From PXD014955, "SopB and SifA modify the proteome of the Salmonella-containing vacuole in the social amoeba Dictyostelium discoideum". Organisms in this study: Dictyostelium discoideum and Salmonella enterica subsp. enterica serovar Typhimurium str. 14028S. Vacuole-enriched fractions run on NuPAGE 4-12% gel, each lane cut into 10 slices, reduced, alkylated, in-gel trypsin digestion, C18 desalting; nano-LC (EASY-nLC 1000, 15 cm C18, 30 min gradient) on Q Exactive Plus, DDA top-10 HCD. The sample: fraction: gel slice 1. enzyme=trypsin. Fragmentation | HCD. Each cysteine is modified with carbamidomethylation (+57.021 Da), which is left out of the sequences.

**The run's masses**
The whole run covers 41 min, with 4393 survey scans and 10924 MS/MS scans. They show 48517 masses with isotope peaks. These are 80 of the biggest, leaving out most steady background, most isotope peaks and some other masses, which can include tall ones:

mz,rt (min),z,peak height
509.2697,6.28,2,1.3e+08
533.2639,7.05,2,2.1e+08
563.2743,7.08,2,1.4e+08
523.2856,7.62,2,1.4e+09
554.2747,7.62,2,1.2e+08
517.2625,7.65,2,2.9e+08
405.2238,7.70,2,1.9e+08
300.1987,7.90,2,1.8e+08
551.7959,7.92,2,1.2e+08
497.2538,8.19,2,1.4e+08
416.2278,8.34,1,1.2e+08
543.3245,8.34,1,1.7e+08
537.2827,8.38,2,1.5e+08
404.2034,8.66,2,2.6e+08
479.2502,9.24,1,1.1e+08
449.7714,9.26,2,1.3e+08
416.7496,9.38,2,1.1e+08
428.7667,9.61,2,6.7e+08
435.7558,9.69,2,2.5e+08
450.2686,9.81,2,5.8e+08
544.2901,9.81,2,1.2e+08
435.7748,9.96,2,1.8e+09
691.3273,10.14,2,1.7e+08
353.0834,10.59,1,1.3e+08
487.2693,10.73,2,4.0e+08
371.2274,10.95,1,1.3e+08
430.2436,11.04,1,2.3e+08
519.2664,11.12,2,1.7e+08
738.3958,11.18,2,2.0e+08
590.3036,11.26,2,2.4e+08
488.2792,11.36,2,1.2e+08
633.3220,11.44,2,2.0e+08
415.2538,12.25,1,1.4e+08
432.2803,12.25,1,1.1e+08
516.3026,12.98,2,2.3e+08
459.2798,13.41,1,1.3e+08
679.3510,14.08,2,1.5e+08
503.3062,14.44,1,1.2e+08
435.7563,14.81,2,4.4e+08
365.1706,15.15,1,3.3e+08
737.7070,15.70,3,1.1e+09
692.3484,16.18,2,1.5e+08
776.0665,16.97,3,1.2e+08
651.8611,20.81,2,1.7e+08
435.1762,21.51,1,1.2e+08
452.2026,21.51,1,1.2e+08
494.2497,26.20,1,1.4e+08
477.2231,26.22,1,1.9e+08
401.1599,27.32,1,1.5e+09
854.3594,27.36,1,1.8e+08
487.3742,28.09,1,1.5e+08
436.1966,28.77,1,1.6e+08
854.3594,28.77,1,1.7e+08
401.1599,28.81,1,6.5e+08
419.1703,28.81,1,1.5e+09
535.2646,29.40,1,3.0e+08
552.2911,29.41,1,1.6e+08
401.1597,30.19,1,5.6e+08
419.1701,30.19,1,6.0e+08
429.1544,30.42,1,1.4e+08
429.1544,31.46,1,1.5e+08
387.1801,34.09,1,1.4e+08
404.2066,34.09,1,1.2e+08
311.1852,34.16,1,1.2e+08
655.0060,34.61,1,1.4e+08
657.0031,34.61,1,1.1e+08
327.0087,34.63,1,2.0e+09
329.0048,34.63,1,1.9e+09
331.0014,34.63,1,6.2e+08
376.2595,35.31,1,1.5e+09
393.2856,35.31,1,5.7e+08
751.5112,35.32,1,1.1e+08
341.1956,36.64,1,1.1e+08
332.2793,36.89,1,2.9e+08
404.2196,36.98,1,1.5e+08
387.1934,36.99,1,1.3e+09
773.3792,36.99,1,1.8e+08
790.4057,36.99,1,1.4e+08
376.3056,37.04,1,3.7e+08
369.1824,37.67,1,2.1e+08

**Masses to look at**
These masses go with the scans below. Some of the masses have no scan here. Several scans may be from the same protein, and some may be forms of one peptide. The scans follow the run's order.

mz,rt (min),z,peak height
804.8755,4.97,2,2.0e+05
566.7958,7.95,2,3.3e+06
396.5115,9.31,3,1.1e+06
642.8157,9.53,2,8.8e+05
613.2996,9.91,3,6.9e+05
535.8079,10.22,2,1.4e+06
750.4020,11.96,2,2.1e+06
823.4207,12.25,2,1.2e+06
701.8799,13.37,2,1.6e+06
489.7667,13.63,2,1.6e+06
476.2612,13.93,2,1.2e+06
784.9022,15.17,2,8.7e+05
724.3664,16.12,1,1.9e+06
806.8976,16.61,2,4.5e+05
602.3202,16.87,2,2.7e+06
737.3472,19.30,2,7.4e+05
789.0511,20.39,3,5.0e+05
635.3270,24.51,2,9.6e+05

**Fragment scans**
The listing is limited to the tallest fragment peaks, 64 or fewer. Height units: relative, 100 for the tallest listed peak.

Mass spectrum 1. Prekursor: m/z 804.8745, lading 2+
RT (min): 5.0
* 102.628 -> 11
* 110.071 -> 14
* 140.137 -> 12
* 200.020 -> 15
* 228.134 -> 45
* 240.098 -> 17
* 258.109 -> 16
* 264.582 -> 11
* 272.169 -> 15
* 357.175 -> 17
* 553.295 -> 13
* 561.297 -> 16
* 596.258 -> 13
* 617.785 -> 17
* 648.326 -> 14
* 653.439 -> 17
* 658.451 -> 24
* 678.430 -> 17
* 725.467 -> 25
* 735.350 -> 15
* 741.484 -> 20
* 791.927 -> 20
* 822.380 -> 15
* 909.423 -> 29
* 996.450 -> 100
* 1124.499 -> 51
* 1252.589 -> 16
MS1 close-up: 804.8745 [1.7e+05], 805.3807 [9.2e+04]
Interpreted peaks:
m/z 272.169: y(2) +PR
m/z 561.297: y(5) +TST
m/z 648.326: y(6) +S
m/z 735.350: y(7) +S
m/z 822.380: y(8) +S
m/z 909.423: y(9) +S
m/z 996.450: y(10) +S
m/z 1124.499: y(11) +Q
m/z 1252.589: y(12) +Q
m/z 228.134: b(2) +LN
m/z 357.175: b(3) +E
m/z 617.785: y(12)-H2O++
m/z 596.258: b(5)-NH3
Call: LNEQQSSSSSTSTPR
Reliability: firm, 99%
Alternatives: n/a

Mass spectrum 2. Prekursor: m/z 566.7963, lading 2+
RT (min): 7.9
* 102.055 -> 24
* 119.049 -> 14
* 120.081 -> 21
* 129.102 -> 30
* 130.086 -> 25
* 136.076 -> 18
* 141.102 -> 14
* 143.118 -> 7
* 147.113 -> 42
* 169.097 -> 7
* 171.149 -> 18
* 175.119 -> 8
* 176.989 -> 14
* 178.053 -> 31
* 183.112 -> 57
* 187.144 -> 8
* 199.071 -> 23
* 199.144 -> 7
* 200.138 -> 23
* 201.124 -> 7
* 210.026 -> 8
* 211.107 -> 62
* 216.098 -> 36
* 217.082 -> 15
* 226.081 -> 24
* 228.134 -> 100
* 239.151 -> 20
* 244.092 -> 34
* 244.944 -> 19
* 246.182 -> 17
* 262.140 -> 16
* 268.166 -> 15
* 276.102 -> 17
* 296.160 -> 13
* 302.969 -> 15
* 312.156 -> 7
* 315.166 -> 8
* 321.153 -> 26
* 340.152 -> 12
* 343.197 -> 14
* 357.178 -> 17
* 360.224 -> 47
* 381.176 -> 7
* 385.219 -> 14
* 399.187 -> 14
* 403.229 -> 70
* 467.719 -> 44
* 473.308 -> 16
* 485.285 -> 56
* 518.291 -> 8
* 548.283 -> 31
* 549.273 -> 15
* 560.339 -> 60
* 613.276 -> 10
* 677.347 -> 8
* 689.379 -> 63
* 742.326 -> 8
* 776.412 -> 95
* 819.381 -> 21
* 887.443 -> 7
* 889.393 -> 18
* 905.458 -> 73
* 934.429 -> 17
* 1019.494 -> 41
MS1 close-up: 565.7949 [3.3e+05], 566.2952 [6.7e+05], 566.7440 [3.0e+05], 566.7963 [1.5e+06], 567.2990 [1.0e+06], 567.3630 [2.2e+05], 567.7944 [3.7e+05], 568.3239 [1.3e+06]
Interpreted peaks:
m/z 147.113: y(1) +K
m/z 246.182: y(2) +V
m/z 360.224: y(3) +N
m/z 473.308: y(4) +I
m/z 560.339: y(5) +S
m/z 689.379: y(6) +E
m/z 776.412: y(7) +S
m/z 905.458: y(8) +E
m/z 1019.494: y(9) +N
m/z 228.134: b(2) +LN
m/z 357.178: b(3) +E
m/z 129.102: y(1)-H2O
m/z 130.086: y(1)-NH3
m/z 343.197: y(3)-NH3
m/z 887.443: y(8)-H2O
m/z 211.107: b(2)-NH3
m/z 340.152: b(3)-NH3
m/z 200.138: a(2)
m/z 183.112: int SI-H2O
m/z 199.071: int ES-H2O
m/z 201.124: int SI
m/z 216.098: int NE-CO
m/z 217.082: int ES
m/z 226.081: int NE-H2O
m/z 244.092: int NE
m/z 315.166: int SIN
m/z 102.055: imm E
Call: LNESESINVK
Reliability: firm, 99%
Alternatives: n/a

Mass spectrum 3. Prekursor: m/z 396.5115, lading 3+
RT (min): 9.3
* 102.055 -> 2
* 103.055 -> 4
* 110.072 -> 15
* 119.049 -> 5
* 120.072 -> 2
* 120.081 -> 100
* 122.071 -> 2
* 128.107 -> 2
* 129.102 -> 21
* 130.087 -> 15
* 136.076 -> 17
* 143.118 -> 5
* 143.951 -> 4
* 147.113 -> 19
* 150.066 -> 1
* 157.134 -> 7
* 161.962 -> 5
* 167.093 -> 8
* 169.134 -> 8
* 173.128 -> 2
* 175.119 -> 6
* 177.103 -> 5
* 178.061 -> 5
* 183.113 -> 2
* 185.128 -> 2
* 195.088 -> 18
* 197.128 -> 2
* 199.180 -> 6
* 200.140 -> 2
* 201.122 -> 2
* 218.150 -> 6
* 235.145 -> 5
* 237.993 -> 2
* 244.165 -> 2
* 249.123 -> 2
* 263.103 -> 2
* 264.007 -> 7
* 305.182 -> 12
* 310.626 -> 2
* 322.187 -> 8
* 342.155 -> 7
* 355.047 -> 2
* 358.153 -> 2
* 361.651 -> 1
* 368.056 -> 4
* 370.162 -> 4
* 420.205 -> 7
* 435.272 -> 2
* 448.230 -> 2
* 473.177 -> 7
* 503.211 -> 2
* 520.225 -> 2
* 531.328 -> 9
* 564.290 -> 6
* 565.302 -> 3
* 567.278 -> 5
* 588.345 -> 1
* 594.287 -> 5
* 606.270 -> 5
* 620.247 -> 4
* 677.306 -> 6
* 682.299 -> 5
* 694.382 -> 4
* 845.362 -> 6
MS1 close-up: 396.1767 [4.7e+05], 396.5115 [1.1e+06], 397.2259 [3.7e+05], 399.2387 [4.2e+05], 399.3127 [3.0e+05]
Interpreted peaks:
m/z 147.113: y(1) +K
m/z 218.150: y(2) +A
m/z 305.182: y(3) +S
m/z 420.205: y(4) +D
m/z 567.278: y(5) +F
m/z 682.299: y(6) +D
m/z 845.362: y(7) +Y
m/z 520.225: y(9)++ +GH
m/z 342.155: b(3) +FGH
m/z 620.247: b(5) +YD
m/z 310.626: b(5)++
m/z 129.102: y(1)-H2O
m/z 130.087: y(1)-NH3
m/z 200.140: y(2)-H2O
m/z 201.122: y(2)-NH3
m/z 177.103: a(2)
m/z 167.093: int GH-CO
m/z 195.088: int GH
m/z 263.103: int DF
m/z 358.153: int GHY
m/z 473.177: int GHYD
m/z 110.072: imm H
m/z 120.081: imm F
m/z 136.076: imm Y
Call: FGHYDFDSAK picked at isotope +1
Reliability: firm, 99%
Alternatives: n/a

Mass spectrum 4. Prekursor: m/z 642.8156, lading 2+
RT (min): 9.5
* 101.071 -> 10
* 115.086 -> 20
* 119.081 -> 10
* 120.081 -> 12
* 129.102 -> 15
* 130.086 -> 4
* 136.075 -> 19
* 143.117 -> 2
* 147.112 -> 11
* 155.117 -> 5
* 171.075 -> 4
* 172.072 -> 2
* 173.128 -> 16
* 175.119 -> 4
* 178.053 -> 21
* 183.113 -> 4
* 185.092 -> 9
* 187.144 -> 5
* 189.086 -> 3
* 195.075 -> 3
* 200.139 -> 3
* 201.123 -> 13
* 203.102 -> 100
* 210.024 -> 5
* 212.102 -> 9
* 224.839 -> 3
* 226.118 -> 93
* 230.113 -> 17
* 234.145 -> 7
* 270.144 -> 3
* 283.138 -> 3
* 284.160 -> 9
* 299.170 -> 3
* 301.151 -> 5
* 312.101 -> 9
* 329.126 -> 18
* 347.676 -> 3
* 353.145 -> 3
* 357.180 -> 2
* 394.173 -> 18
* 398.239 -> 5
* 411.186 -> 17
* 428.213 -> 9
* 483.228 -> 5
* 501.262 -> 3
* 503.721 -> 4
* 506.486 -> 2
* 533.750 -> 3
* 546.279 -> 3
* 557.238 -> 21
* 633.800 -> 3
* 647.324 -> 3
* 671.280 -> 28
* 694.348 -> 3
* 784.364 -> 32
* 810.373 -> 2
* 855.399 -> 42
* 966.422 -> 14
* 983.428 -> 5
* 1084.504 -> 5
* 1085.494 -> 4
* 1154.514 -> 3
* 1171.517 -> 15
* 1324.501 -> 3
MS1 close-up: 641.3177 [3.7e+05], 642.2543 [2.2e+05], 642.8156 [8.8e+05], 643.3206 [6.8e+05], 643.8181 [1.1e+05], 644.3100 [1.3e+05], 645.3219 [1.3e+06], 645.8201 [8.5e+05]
Interpreted peaks:
m/z 147.112: y(1) +K
m/z 234.145: y(2) +S
m/z 394.173: y(3) +C
m/z 557.238: y(4) +Y
m/z 671.280: y(5) +N
m/z 784.364: y(6) +L
m/z 855.399: y(7) +A
m/z 1084.504: y(9) +TQ
m/z 201.123: b(2) +IS
m/z 501.262: b(5) +TQA
m/z 129.102: y(1)-H2O
m/z 130.086: y(1)-NH3
m/z 966.422: y(8)-NH3
m/z 483.228: y(8)-H2O++
m/z 533.750: y(9)-H2O++
m/z 1154.514: y(10)-NH3
m/z 183.113: b(2)-H2O
m/z 284.160: b(3)-H2O
m/z 173.128: a(2)
m/z 283.138: int TQA-H2O
m/z 299.170: int ALN
m/z 301.151: int TQA
m/z 101.071: imm Q
m/z 136.075: imm Y
Call: ISTQALNYCSK
Reliability: firm, 99%
Alternatives: n/a

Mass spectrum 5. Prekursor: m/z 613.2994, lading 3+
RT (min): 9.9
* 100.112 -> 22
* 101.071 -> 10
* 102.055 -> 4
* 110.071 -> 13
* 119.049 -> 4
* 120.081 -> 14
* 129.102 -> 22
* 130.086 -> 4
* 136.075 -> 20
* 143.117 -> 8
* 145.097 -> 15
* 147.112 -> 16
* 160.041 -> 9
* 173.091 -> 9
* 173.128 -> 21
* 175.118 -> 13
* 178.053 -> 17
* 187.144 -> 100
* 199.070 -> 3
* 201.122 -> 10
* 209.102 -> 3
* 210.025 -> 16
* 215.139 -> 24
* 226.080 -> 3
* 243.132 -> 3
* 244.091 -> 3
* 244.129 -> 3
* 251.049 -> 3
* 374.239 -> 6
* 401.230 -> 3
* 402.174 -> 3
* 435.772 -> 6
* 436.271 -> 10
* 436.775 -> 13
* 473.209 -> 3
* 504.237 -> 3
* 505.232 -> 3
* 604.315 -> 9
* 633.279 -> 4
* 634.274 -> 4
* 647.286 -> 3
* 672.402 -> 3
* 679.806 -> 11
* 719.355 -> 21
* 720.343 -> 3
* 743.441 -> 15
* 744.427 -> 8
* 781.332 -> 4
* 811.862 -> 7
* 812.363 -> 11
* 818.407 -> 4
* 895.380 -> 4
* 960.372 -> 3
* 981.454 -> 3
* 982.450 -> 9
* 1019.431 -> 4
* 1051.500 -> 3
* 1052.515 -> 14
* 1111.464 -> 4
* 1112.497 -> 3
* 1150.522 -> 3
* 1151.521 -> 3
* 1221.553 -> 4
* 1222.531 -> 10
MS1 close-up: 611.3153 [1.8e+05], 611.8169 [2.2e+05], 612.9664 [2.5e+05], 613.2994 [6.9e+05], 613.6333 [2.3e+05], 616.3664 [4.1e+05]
Interpreted peaks:
m/z 147.112: y(1) +K
m/z 374.239: y(3) +NI
m/z 719.355: y(6) +DTE
m/z 215.139: b(2) +TI
m/z 129.102: y(1)-H2O
m/z 130.086: y(1)-NH3
m/z 187.144: a(2)
m/z 402.174: int YTH
m/z 102.055: imm E
m/z 110.071: imm H
m/z 136.075: imm Y
Call: TIYTHATCAVDTENIK picked at isotope +1
Reliability: fair, 80%
Alternatives: n/a

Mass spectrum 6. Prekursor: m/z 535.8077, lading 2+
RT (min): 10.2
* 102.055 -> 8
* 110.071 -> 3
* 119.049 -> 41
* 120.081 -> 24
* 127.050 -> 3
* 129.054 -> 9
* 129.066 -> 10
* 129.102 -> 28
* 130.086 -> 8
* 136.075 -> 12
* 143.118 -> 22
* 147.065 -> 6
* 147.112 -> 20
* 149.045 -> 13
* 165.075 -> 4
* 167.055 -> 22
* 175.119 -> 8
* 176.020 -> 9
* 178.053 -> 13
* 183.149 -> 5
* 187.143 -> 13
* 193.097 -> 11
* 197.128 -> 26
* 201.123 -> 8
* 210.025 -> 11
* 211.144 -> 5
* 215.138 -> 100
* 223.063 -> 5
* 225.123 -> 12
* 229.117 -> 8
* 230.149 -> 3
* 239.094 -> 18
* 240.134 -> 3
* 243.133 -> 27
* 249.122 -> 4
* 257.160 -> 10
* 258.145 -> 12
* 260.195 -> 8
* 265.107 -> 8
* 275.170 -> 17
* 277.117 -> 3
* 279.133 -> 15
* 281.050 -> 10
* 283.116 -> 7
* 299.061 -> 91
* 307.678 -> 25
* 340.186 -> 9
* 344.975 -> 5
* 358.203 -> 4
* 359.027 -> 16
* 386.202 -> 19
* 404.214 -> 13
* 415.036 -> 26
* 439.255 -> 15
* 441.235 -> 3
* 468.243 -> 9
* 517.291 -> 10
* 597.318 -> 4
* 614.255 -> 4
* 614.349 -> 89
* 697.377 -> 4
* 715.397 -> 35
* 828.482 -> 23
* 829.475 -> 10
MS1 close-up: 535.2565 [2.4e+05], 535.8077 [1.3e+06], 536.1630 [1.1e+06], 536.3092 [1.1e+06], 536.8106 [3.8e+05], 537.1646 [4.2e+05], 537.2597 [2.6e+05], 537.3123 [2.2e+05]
Interpreted peaks:
m/z 147.112: y(1) +K
m/z 275.170: y(2) +Q
m/z 404.214: y(3) +E
m/z 517.291: y(4) +I
m/z 614.349: y(5) +P
m/z 307.678: y(5)++
m/z 715.397: y(6) +T
m/z 358.203: y(6)++
m/z 828.482: y(7) +I
m/z 243.133: b(2) +EI
m/z 129.102: y(1)-H2O
m/z 130.086: y(1)-NH3
m/z 257.160: y(2)-H2O
m/z 258.145: y(2)-NH3
m/z 386.202: y(3)-H2O
m/z 597.318: y(5)-NH3
m/z 225.123: b(2)-H2O
m/z 439.255: b(4)-H2O
m/z 102.055: a(1)
m/z 215.138: a(2)
m/z 183.149: int PI-CO
m/z 211.144: int PI
m/z 340.186: int PIE
m/z 441.235: int TPIE
m/z 468.243: int PIEQ
Call: EIITPIEQK
Reliability: firm, 99%
Alternatives: n/a

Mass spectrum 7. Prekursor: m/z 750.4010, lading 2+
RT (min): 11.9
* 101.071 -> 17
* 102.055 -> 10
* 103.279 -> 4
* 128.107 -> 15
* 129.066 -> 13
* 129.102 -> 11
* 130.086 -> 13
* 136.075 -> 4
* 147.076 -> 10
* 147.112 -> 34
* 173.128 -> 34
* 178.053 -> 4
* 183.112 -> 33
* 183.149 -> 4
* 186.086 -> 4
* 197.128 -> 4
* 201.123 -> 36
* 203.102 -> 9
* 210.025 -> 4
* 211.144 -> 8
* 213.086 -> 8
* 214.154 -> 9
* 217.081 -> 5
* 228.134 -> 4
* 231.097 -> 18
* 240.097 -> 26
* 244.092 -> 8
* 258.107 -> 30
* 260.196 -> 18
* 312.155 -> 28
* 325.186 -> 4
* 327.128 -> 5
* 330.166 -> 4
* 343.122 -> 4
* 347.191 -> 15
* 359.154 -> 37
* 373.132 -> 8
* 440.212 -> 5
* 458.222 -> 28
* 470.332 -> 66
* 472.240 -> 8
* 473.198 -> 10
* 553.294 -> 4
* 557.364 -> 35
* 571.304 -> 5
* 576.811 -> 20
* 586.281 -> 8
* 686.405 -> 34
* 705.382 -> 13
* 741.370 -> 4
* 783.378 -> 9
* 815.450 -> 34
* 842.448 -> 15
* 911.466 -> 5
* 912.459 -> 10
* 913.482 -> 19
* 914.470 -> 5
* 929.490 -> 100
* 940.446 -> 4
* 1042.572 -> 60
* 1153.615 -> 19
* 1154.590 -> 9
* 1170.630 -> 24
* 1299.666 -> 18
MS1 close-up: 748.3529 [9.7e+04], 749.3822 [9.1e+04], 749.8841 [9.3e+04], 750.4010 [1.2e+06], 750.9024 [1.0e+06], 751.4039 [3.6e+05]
Interpreted peaks:
m/z 147.112: y(1) +K
m/z 260.196: y(2) +I
m/z 470.332: y(4) +PL
m/z 557.364: y(5) +S
m/z 686.405: y(6) +E
m/z 815.450: y(7) +E
m/z 929.490: y(8) +N
m/z 1042.572: y(9) +I
m/z 1170.630: y(10) +Q
m/z 1299.666: y(11) +E
m/z 201.123: b(2) +VT
m/z 330.166: b(3) +E
m/z 458.222: b(4) +Q
m/z 571.304: b(5) +I
m/z 129.102: y(1)-H2O
m/z 130.086: y(1)-NH3
m/z 912.459: y(8)-NH3
m/z 1153.615: y(10)-NH3
m/z 576.811: y(10)-H2O++
m/z 183.112: b(2)-H2O
m/z 312.155: b(3)-H2O
m/z 440.212: b(4)-H2O
m/z 553.294: b(5)-H2O
m/z 173.128: a(2)
m/z 183.149: int PL-CO
m/z 203.102: int TE-CO
m/z 211.144: int PL
m/z 213.086: int TE-H2O
m/z 217.081: int ES
m/z 228.134: int IN
m/z 231.097: int TE
m/z 240.097: int EQ-H2O
m/z 244.092: int NE
m/z 258.107: int EQ
m/z 359.154: int TEQ
m/z 373.132: int NEE
m/z 472.240: int TEQI
m/z 101.071: imm Q
m/z 102.055: imm E
Call: VTEQINEESPLIK
Reliability: firm, 99%
Alternatives: n/a

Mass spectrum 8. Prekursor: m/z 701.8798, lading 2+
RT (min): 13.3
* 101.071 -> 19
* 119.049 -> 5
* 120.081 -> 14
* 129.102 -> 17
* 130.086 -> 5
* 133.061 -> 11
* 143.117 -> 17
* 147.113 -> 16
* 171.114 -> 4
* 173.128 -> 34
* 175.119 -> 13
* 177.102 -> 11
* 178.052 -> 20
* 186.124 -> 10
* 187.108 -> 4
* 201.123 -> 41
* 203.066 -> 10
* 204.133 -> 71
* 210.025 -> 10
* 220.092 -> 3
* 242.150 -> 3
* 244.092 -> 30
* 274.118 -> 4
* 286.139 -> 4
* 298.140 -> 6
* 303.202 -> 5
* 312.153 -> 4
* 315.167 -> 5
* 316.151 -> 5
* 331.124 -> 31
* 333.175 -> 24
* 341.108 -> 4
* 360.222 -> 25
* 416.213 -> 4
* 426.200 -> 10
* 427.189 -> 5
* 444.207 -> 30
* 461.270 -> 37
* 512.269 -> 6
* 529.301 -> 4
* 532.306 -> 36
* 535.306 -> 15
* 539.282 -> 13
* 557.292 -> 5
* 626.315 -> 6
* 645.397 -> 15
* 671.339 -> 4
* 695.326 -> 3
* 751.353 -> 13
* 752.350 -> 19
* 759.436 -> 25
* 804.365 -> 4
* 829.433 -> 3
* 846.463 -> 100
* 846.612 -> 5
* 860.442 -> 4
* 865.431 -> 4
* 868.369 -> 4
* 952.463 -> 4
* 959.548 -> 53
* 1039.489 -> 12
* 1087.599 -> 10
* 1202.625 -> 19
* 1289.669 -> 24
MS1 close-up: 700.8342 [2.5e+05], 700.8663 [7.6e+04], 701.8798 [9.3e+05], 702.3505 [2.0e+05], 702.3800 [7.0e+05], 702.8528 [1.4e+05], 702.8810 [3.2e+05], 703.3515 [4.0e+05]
Interpreted peaks:
m/z 147.113: y(1) +K
m/z 204.133: y(2) +G
m/z 303.202: y(3) +V
m/z 360.222: y(4) +G
m/z 461.270: y(5) +T
m/z 532.306: y(6) +A
m/z 645.397: y(7) +L
m/z 759.436: y(8) +N
m/z 846.463: y(9) +S
m/z 959.548: y(10) +L
m/z 1087.599: y(11) +Q
m/z 1202.625: y(12) +D
m/z 1289.669: y(13) +S
m/z 201.123: b(2) +IS
m/z 316.151: b(3) +D
m/z 444.207: b(4) +Q
m/z 557.292: b(5) +L
m/z 129.102: y(1)-H2O
m/z 130.086: y(1)-NH3
m/z 186.124: y(2)-H2O
m/z 187.108: y(2)-NH3
m/z 829.433: y(9)-NH3
m/z 535.306: y(11)-H2O++
m/z 298.140: b(3)-H2O
m/z 426.200: b(4)-H2O
m/z 539.282: b(5)-H2O
m/z 626.315: b(6)-H2O
m/z 173.128: a(2)
m/z 416.213: a(4)
m/z 203.066: int SD
m/z 242.150: int QL
m/z 244.092: int DQ
m/z 315.167: int LSN
m/z 331.124: int SDQ
m/z 101.071: imm Q
Call: ISDQLSNLATGVGK
Reliability: firm, 99%
Alternatives: n/a

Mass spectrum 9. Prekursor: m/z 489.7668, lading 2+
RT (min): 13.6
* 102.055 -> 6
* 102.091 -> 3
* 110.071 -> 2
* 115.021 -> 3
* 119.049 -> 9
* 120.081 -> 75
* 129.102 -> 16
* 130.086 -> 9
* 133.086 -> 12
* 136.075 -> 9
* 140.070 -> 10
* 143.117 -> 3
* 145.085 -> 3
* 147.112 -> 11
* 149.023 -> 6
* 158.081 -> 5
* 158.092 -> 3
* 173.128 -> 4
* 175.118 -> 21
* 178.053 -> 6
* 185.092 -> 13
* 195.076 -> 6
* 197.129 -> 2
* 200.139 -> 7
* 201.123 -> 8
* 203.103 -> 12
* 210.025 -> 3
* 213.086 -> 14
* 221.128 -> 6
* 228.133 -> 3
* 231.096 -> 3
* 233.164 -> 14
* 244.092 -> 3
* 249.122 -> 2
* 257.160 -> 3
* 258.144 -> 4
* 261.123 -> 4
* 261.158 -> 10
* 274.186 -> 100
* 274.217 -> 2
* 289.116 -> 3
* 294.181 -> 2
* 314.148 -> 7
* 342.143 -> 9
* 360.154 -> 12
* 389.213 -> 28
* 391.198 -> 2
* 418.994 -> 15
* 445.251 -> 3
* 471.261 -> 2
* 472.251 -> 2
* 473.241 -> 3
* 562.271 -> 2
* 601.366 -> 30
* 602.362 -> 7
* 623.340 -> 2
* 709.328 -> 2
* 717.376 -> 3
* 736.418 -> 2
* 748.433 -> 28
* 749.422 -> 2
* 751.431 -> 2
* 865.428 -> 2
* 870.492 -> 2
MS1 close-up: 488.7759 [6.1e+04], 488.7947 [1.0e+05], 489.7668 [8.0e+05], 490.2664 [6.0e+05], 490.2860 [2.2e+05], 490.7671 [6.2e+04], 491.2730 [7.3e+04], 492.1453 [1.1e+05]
Interpreted peaks:
m/z 175.118: y(1) +R
m/z 274.186: y(2) +V
m/z 389.213: y(3) +D
m/z 601.366: y(5) +LV
m/z 748.433: y(6) +F
m/z 231.096: b(2) +ET
m/z 158.092: y(1)-NH3
m/z 257.160: y(2)-NH3
m/z 213.086: b(2)-H2O
m/z 360.154: b(3)-H2O
m/z 473.241: b(4)-H2O
m/z 102.055: a(1)
m/z 203.103: a(2)
m/z 221.128: int TF-CO
m/z 233.164: int FL-CO
m/z 249.122: int TF
m/z 261.158: int FL
m/z 120.081: imm F
Call: ETFLVDVR
Reliability: good, 95%
Alternatives: n/a

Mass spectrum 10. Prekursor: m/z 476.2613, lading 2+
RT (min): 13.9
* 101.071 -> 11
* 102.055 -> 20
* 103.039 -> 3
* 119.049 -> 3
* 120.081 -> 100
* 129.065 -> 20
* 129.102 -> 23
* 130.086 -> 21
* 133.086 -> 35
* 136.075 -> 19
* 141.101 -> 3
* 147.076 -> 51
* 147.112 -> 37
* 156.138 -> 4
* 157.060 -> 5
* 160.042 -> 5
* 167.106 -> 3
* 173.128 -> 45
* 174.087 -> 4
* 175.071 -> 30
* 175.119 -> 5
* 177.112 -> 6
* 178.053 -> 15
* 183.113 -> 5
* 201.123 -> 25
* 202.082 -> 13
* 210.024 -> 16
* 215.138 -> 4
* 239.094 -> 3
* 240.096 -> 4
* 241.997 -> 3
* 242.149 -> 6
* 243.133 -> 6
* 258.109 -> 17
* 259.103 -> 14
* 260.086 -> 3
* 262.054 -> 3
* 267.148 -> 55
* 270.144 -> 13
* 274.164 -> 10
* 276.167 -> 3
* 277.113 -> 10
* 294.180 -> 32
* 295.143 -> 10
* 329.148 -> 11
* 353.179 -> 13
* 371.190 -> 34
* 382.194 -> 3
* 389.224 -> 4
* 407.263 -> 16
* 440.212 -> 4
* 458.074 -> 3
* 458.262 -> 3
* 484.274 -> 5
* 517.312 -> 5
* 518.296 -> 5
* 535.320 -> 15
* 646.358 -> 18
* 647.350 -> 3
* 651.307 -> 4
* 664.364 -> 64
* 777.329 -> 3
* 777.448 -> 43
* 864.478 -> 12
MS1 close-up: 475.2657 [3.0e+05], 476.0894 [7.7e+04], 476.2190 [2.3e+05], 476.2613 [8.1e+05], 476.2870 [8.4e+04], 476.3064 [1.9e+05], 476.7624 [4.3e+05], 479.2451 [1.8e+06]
Interpreted peaks:
m/z 147.112: y(1) +K
m/z 294.180: y(2) +F
m/z 407.263: y(3) +L
m/z 535.320: y(4) +Q
m/z 664.364: y(5) +E
m/z 777.448: y(6) +I
m/z 389.224: y(6)++
m/z 864.478: y(7) +S
m/z 175.071: b(2) +SS
m/z 129.102: y(1)-H2O
m/z 130.086: y(1)-NH3
m/z 276.167: y(2)-H2O
m/z 517.312: y(4)-H2O
m/z 518.296: y(4)-NH3
m/z 646.358: y(5)-H2O
m/z 157.060: b(2)-H2O
m/z 270.144: b(3)-H2O
m/z 147.076: a(2)
m/z 173.128: int SI-CO
m/z 183.113: int SI-H2O
m/z 201.123: int SI
m/z 215.138: int IE-CO
m/z 240.096: int EQ-H2O
m/z 242.149: int QL
m/z 243.133: int IE
m/z 258.109: int EQ
m/z 353.179: int IEQ-H2O
m/z 371.190: int IEQ
m/z 484.274: int IEQL
m/z 101.071: imm Q
m/z 102.055: imm E
m/z 120.081: imm F
Call: SSIEQLFK
Reliability: firm, 99%
Alternatives: n/a

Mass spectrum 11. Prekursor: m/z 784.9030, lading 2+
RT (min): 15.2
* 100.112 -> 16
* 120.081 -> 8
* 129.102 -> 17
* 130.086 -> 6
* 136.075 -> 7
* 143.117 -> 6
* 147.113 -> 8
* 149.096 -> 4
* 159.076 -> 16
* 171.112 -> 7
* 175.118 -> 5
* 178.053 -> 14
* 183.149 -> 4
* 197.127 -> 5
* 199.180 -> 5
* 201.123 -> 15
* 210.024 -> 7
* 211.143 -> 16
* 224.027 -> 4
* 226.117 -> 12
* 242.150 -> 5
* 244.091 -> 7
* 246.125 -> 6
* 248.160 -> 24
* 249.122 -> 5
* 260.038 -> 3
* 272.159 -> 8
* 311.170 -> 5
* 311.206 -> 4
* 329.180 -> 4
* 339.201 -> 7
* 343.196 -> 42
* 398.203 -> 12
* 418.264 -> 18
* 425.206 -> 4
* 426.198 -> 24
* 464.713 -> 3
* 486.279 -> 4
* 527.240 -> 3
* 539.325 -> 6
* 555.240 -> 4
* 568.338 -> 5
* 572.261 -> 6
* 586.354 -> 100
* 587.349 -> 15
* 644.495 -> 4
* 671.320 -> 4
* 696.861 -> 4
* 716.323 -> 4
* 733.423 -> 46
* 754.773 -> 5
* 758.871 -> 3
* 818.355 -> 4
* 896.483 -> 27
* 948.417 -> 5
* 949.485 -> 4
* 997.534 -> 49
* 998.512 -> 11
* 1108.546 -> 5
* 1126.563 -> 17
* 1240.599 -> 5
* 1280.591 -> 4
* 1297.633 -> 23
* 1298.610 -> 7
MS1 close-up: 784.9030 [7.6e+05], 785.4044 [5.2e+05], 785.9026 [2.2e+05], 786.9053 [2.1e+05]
Interpreted peaks:
m/z 147.113: y(1) +K
m/z 248.160: y(2) +T
m/z 418.264: y(4) +GI
m/z 586.354: y(6) +PA
m/z 733.423: y(7) +F
m/z 896.483: y(8) +Y
m/z 997.534: y(9) +T
m/z 1126.563: y(10) +E
m/z 1240.599: y(11) +N
m/z 1297.633: y(12) +G
m/z 159.076: b(2) +TG
m/z 272.159: b(3) +L
m/z 329.180: b(4) +G
m/z 572.261: b(6) +NE
m/z 129.102: y(1)-H2O
m/z 130.086: y(1)-NH3
m/z 568.338: y(6)-H2O
m/z 696.861: y(13)-H2O++
m/z 311.170: b(4)-H2O
m/z 425.206: b(5)-H2O
m/z 426.198: b(5)-NH3
m/z 555.240: b(6)-NH3
m/z 818.355: b(8)-H2O
m/z 143.117: int GL-CO
m/z 171.112: int GL
m/z 226.117: int PAG
m/z 242.150: int AGI
m/z 244.091: int NE
m/z 339.201: int PAGI
m/z 343.196: int AGIT
m/z 120.081: imm F
m/z 136.075: imm Y
Call: TGLGNETYFPAGITK
Reliability: firm, 99%
Alternatives: n/a

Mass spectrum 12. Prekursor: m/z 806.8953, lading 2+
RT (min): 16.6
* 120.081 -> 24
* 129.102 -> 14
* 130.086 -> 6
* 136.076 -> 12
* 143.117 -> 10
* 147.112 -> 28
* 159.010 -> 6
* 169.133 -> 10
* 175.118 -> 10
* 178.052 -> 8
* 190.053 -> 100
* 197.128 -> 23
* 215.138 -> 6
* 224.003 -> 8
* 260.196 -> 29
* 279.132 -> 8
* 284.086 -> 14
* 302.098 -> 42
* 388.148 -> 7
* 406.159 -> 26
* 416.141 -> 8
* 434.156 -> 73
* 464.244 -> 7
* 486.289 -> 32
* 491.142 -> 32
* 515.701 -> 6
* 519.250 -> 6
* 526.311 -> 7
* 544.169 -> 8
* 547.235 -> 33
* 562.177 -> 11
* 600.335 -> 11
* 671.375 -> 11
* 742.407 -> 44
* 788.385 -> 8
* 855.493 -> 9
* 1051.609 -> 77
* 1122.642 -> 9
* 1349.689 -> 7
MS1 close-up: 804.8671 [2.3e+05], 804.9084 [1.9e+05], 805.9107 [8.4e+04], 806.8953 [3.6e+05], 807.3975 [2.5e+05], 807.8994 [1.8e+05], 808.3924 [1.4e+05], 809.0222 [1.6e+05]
Interpreted peaks:
m/z 147.112: y(1) +K
m/z 486.289: y(4) +PLE
m/z 600.335: y(5) +N
m/z 671.375: y(6) +A
m/z 742.407: y(7) +A
m/z 855.493: y(8) +I
m/z 1051.609: y(10) +PV
m/z 526.311: y(10)++
m/z 1122.642: y(11) +A
m/z 190.053: b(1) +[Acetyl]-M[Oxidation]
m/z 491.142: b(4) +EGD
m/z 562.177: b(5) +A
m/z 129.102: y(1)-H2O
m/z 130.086: y(1)-NH3
m/z 544.169: b(5)-H2O
m/z 169.133: int PV-CO
m/z 197.128: int PV
m/z 284.086: int EGD-H2O
m/z 302.098: int EGD
Call: [Acetyl]-M[Oxidation]EGDAPVIAANPLEK
Reliability: firm, 98%
Alternatives: n/a

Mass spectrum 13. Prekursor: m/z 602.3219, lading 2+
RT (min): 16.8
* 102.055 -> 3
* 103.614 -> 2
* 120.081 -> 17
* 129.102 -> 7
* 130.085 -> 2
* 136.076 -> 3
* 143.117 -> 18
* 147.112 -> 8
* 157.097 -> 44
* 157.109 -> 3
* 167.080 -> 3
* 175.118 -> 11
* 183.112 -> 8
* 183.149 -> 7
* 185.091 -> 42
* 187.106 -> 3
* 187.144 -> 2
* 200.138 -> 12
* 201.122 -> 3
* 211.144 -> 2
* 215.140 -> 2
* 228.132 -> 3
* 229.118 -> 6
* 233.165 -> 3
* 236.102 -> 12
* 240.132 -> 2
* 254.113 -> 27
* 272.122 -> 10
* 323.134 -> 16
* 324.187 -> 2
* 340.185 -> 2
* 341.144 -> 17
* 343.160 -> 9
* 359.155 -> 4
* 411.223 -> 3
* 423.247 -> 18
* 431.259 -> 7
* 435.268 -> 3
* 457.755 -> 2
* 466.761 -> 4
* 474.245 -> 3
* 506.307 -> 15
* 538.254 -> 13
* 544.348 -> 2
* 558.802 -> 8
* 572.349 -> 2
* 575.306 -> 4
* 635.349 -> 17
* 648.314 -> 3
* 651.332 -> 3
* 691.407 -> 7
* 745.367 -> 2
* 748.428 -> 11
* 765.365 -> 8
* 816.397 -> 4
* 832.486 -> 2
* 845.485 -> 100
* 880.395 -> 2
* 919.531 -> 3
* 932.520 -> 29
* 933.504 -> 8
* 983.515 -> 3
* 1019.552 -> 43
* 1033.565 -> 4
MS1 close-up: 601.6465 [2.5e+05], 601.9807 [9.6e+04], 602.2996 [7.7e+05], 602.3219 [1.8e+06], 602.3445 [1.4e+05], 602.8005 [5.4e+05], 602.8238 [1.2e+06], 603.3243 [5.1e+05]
Interpreted peaks:
m/z 175.118: y(1) +R
m/z 435.268: y(3) +FI
m/z 506.307: y(4) +A
m/z 635.349: y(5) +E
m/z 748.428: y(6) +L
m/z 845.485: y(7) +P
m/z 423.247: y(7)++
m/z 932.520: y(8) +S
m/z 466.761: y(8)++
m/z 1019.552: y(9) +S
m/z 558.802: y(10)++ +P
m/z 185.091: b(2) +SP
m/z 272.122: b(3) +S
m/z 359.155: b(4) +S
m/z 157.109: y(1)-H2O
m/z 457.755: y(8)-H2O++
m/z 167.080: b(2)-H2O
m/z 254.113: b(3)-H2O
m/z 341.144: b(4)-H2O
m/z 157.097: a(2)
m/z 183.149: int PL-CO
m/z 211.144: int PL
m/z 340.185: int PLE
m/z 411.223: int PLEA
m/z 102.055: imm E
m/z 120.081: imm F
Call: SPSSPLEAFIR
Reliability: firm, 99%
Alternatives: n/a

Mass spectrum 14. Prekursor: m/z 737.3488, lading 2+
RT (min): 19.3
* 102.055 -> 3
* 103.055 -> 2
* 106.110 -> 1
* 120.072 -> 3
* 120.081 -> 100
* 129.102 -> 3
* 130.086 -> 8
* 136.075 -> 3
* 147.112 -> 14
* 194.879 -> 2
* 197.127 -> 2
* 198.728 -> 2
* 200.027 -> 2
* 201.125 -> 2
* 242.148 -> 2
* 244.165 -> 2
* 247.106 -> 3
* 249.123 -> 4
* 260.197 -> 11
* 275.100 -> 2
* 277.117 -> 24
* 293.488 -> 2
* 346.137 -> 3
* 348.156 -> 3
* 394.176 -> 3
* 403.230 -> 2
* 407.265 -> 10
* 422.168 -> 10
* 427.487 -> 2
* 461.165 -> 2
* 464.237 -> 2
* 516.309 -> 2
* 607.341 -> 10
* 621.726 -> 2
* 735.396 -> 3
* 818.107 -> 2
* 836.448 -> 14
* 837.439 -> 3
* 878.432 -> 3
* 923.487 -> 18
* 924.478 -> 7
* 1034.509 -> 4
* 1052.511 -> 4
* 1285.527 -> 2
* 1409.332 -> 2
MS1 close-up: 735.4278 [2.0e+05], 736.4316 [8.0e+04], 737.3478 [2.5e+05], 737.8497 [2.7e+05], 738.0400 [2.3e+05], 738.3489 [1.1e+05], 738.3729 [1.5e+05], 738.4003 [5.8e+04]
Interpreted peaks:
m/z 147.112: y(1) +K
m/z 260.197: y(2) +L
m/z 407.265: y(3) +F
m/z 607.341: y(5) +AE
m/z 735.396: y(6) +Q
m/z 836.448: y(7) +T
m/z 923.487: y(8) +S
m/z 1052.511: y(9) +E
m/z 275.100: b(2) +[Gln->pyro-Glu]-QY
m/z 422.168: b(3) +F
m/z 129.102: y(1)-H2O
m/z 130.086: y(1)-NH3
m/z 1034.509: y(9)-H2O
m/z 247.106: a(2)
m/z 394.176: a(3)
m/z 249.123: int FE-CO
m/z 277.117: int FE
m/z 348.156: int AEF
m/z 102.055: imm E
m/z 120.081: imm F
m/z 136.075: imm Y
Call: [Gln->pyro-Glu]-QYFESTQAEFLK
Reliability: firm, 99%
Alternatives: n/a

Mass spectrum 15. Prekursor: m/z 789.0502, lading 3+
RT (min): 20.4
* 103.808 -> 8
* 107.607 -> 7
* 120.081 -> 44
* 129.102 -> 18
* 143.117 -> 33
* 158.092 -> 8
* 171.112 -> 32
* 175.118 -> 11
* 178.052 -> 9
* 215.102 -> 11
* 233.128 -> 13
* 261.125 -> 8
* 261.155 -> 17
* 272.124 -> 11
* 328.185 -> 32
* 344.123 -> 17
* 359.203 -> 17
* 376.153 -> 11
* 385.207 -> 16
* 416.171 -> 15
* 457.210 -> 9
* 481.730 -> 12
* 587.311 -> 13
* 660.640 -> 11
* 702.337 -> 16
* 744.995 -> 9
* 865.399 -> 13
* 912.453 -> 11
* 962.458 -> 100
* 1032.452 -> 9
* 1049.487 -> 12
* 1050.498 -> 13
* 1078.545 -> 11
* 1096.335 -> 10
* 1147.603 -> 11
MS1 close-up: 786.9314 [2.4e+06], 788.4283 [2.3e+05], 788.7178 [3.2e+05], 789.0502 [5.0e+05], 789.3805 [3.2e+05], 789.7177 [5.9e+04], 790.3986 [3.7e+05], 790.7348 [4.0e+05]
Interpreted peaks:
m/z 175.118: y(1) +R
m/z 359.203: y(3) +PS
m/z 587.311: y(5) +VE
m/z 702.337: y(6) +D
m/z 865.399: y(7) +Y
m/z 962.458: y(8) +P
m/z 481.730: y(8)++
m/z 1049.487: y(9) +S
m/z 171.112: b(2) +AV
m/z 158.092: y(1)-NH3
m/z 1032.452: y(9)-NH3
m/z 143.117: a(2)
m/z 215.102: int DV
m/z 328.185: int VID
m/z 385.207: int VIDG
m/z 120.081: imm F
m/z 1050.498: y(9) 13C
Call: AVIDGLEENFNLSPYDVEPSR picked at isotope +1
Reliability: good, 90%
Alternatives: n/a

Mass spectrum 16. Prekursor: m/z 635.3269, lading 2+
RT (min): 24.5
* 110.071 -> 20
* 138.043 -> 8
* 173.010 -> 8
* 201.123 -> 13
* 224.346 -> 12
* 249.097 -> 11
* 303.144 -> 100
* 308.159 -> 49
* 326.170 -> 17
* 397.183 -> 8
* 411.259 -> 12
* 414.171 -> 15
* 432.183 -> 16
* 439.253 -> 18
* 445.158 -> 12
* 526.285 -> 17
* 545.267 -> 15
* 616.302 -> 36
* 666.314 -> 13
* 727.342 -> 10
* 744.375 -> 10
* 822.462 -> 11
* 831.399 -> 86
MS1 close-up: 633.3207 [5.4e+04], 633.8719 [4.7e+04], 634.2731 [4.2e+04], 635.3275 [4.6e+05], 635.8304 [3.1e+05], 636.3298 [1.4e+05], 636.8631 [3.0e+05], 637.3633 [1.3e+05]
Interpreted peaks:
m/z 303.144: y(2) +HF
m/z 432.183: y(3) +E
m/z 545.267: y(4) +L
m/z 616.302: y(5) +A
m/z 744.375: y(6) +Q
m/z 831.399: y(7) +S
m/z 326.170: b(3) +[Gln->pyro-Glu]-QTI
m/z 439.253: b(4) +L
m/z 526.285: b(5) +S
m/z 414.171: y(3)-H2O
m/z 727.342: y(6)-NH3
m/z 308.159: b(3)-H2O
m/z 411.259: a(4)
m/z 201.123: int LS
m/z 110.071: imm H
Call: [Gln->pyro-Glu]-QTILSQALEHF
Reliability: firm, 99%
Alternatives: n/a

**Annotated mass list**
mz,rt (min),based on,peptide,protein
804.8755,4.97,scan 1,LNEQQSSSSSTSTPR,vps13A
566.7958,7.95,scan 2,LNESESINVK,Major facilitator superfamily (MFS) profile domain-containing protein (Q55GN9)
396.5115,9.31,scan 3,FGHYDFDSAK picked at isotope +1,eif3A
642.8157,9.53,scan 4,ISTQALNYCSK,eif3A
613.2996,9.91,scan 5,TIYTHATCAVDTENIK picked at isotope +1 (uncertain),"gpaD, if the peptide is right"
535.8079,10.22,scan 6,EIITPIEQK,eif3A
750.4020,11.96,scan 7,VTEQINEESPLIK,Major facilitator superfamily (MFS) profile domain-containing protein (Q55GN9)
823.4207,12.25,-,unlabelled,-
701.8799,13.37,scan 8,ISDQLSNLATGVGK,eif3A
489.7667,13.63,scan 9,ETFLVDVR,eif3A
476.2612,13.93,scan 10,SSIEQLFK,eif3A
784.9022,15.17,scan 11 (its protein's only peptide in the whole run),TGLGNETYFPAGITK,cutA (rests on one peptide)
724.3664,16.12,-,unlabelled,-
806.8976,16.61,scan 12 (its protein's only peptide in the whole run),[Acetyl]-M[Oxidation]EGDAPVIAANPLEK,rps12 (rests on one peptide)
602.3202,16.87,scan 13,SPSSPLEAFIR,Major facilitator superfamily (MFS) profile domain-containing protein (Q55GN9)
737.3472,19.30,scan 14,[Gln->pyro-Glu]-QYFESTQAEFLK,eif3A
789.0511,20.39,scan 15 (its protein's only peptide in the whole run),AVIDGLEENFNLSPYDVEPSR picked at isotope +1,cutA (rests on one peptide)
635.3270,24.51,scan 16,[Gln->pyro-Glu]-QTILSQALEHF,gpaD

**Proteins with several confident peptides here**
- Scans 2, 7 and 13: 3 peptides of Major facilitator superfamily (MFS) profile domain-containing protein (DDB_G0267582, Q55GN9). These scans cover residues 9-18, 271-281 and 480-492 of its 492 residues.
- Scans 3, 4, 6, 8, 9, 10 and 14: 7 peptides of Eukaryotic translation initiation factor 3 subunit A (eif3A, Q86B20). These scans cover residues 96-104, 179-189, 205-212, 359-366, 478-501 and 655-666 of its 1030 residues.
- Scans 11 and 15: 2 peptides of 3-ketoacyl-CoA synthase (cutA, Q6TMJ4). These scans cover residues 168-182 and 432-452 of its 516 residues.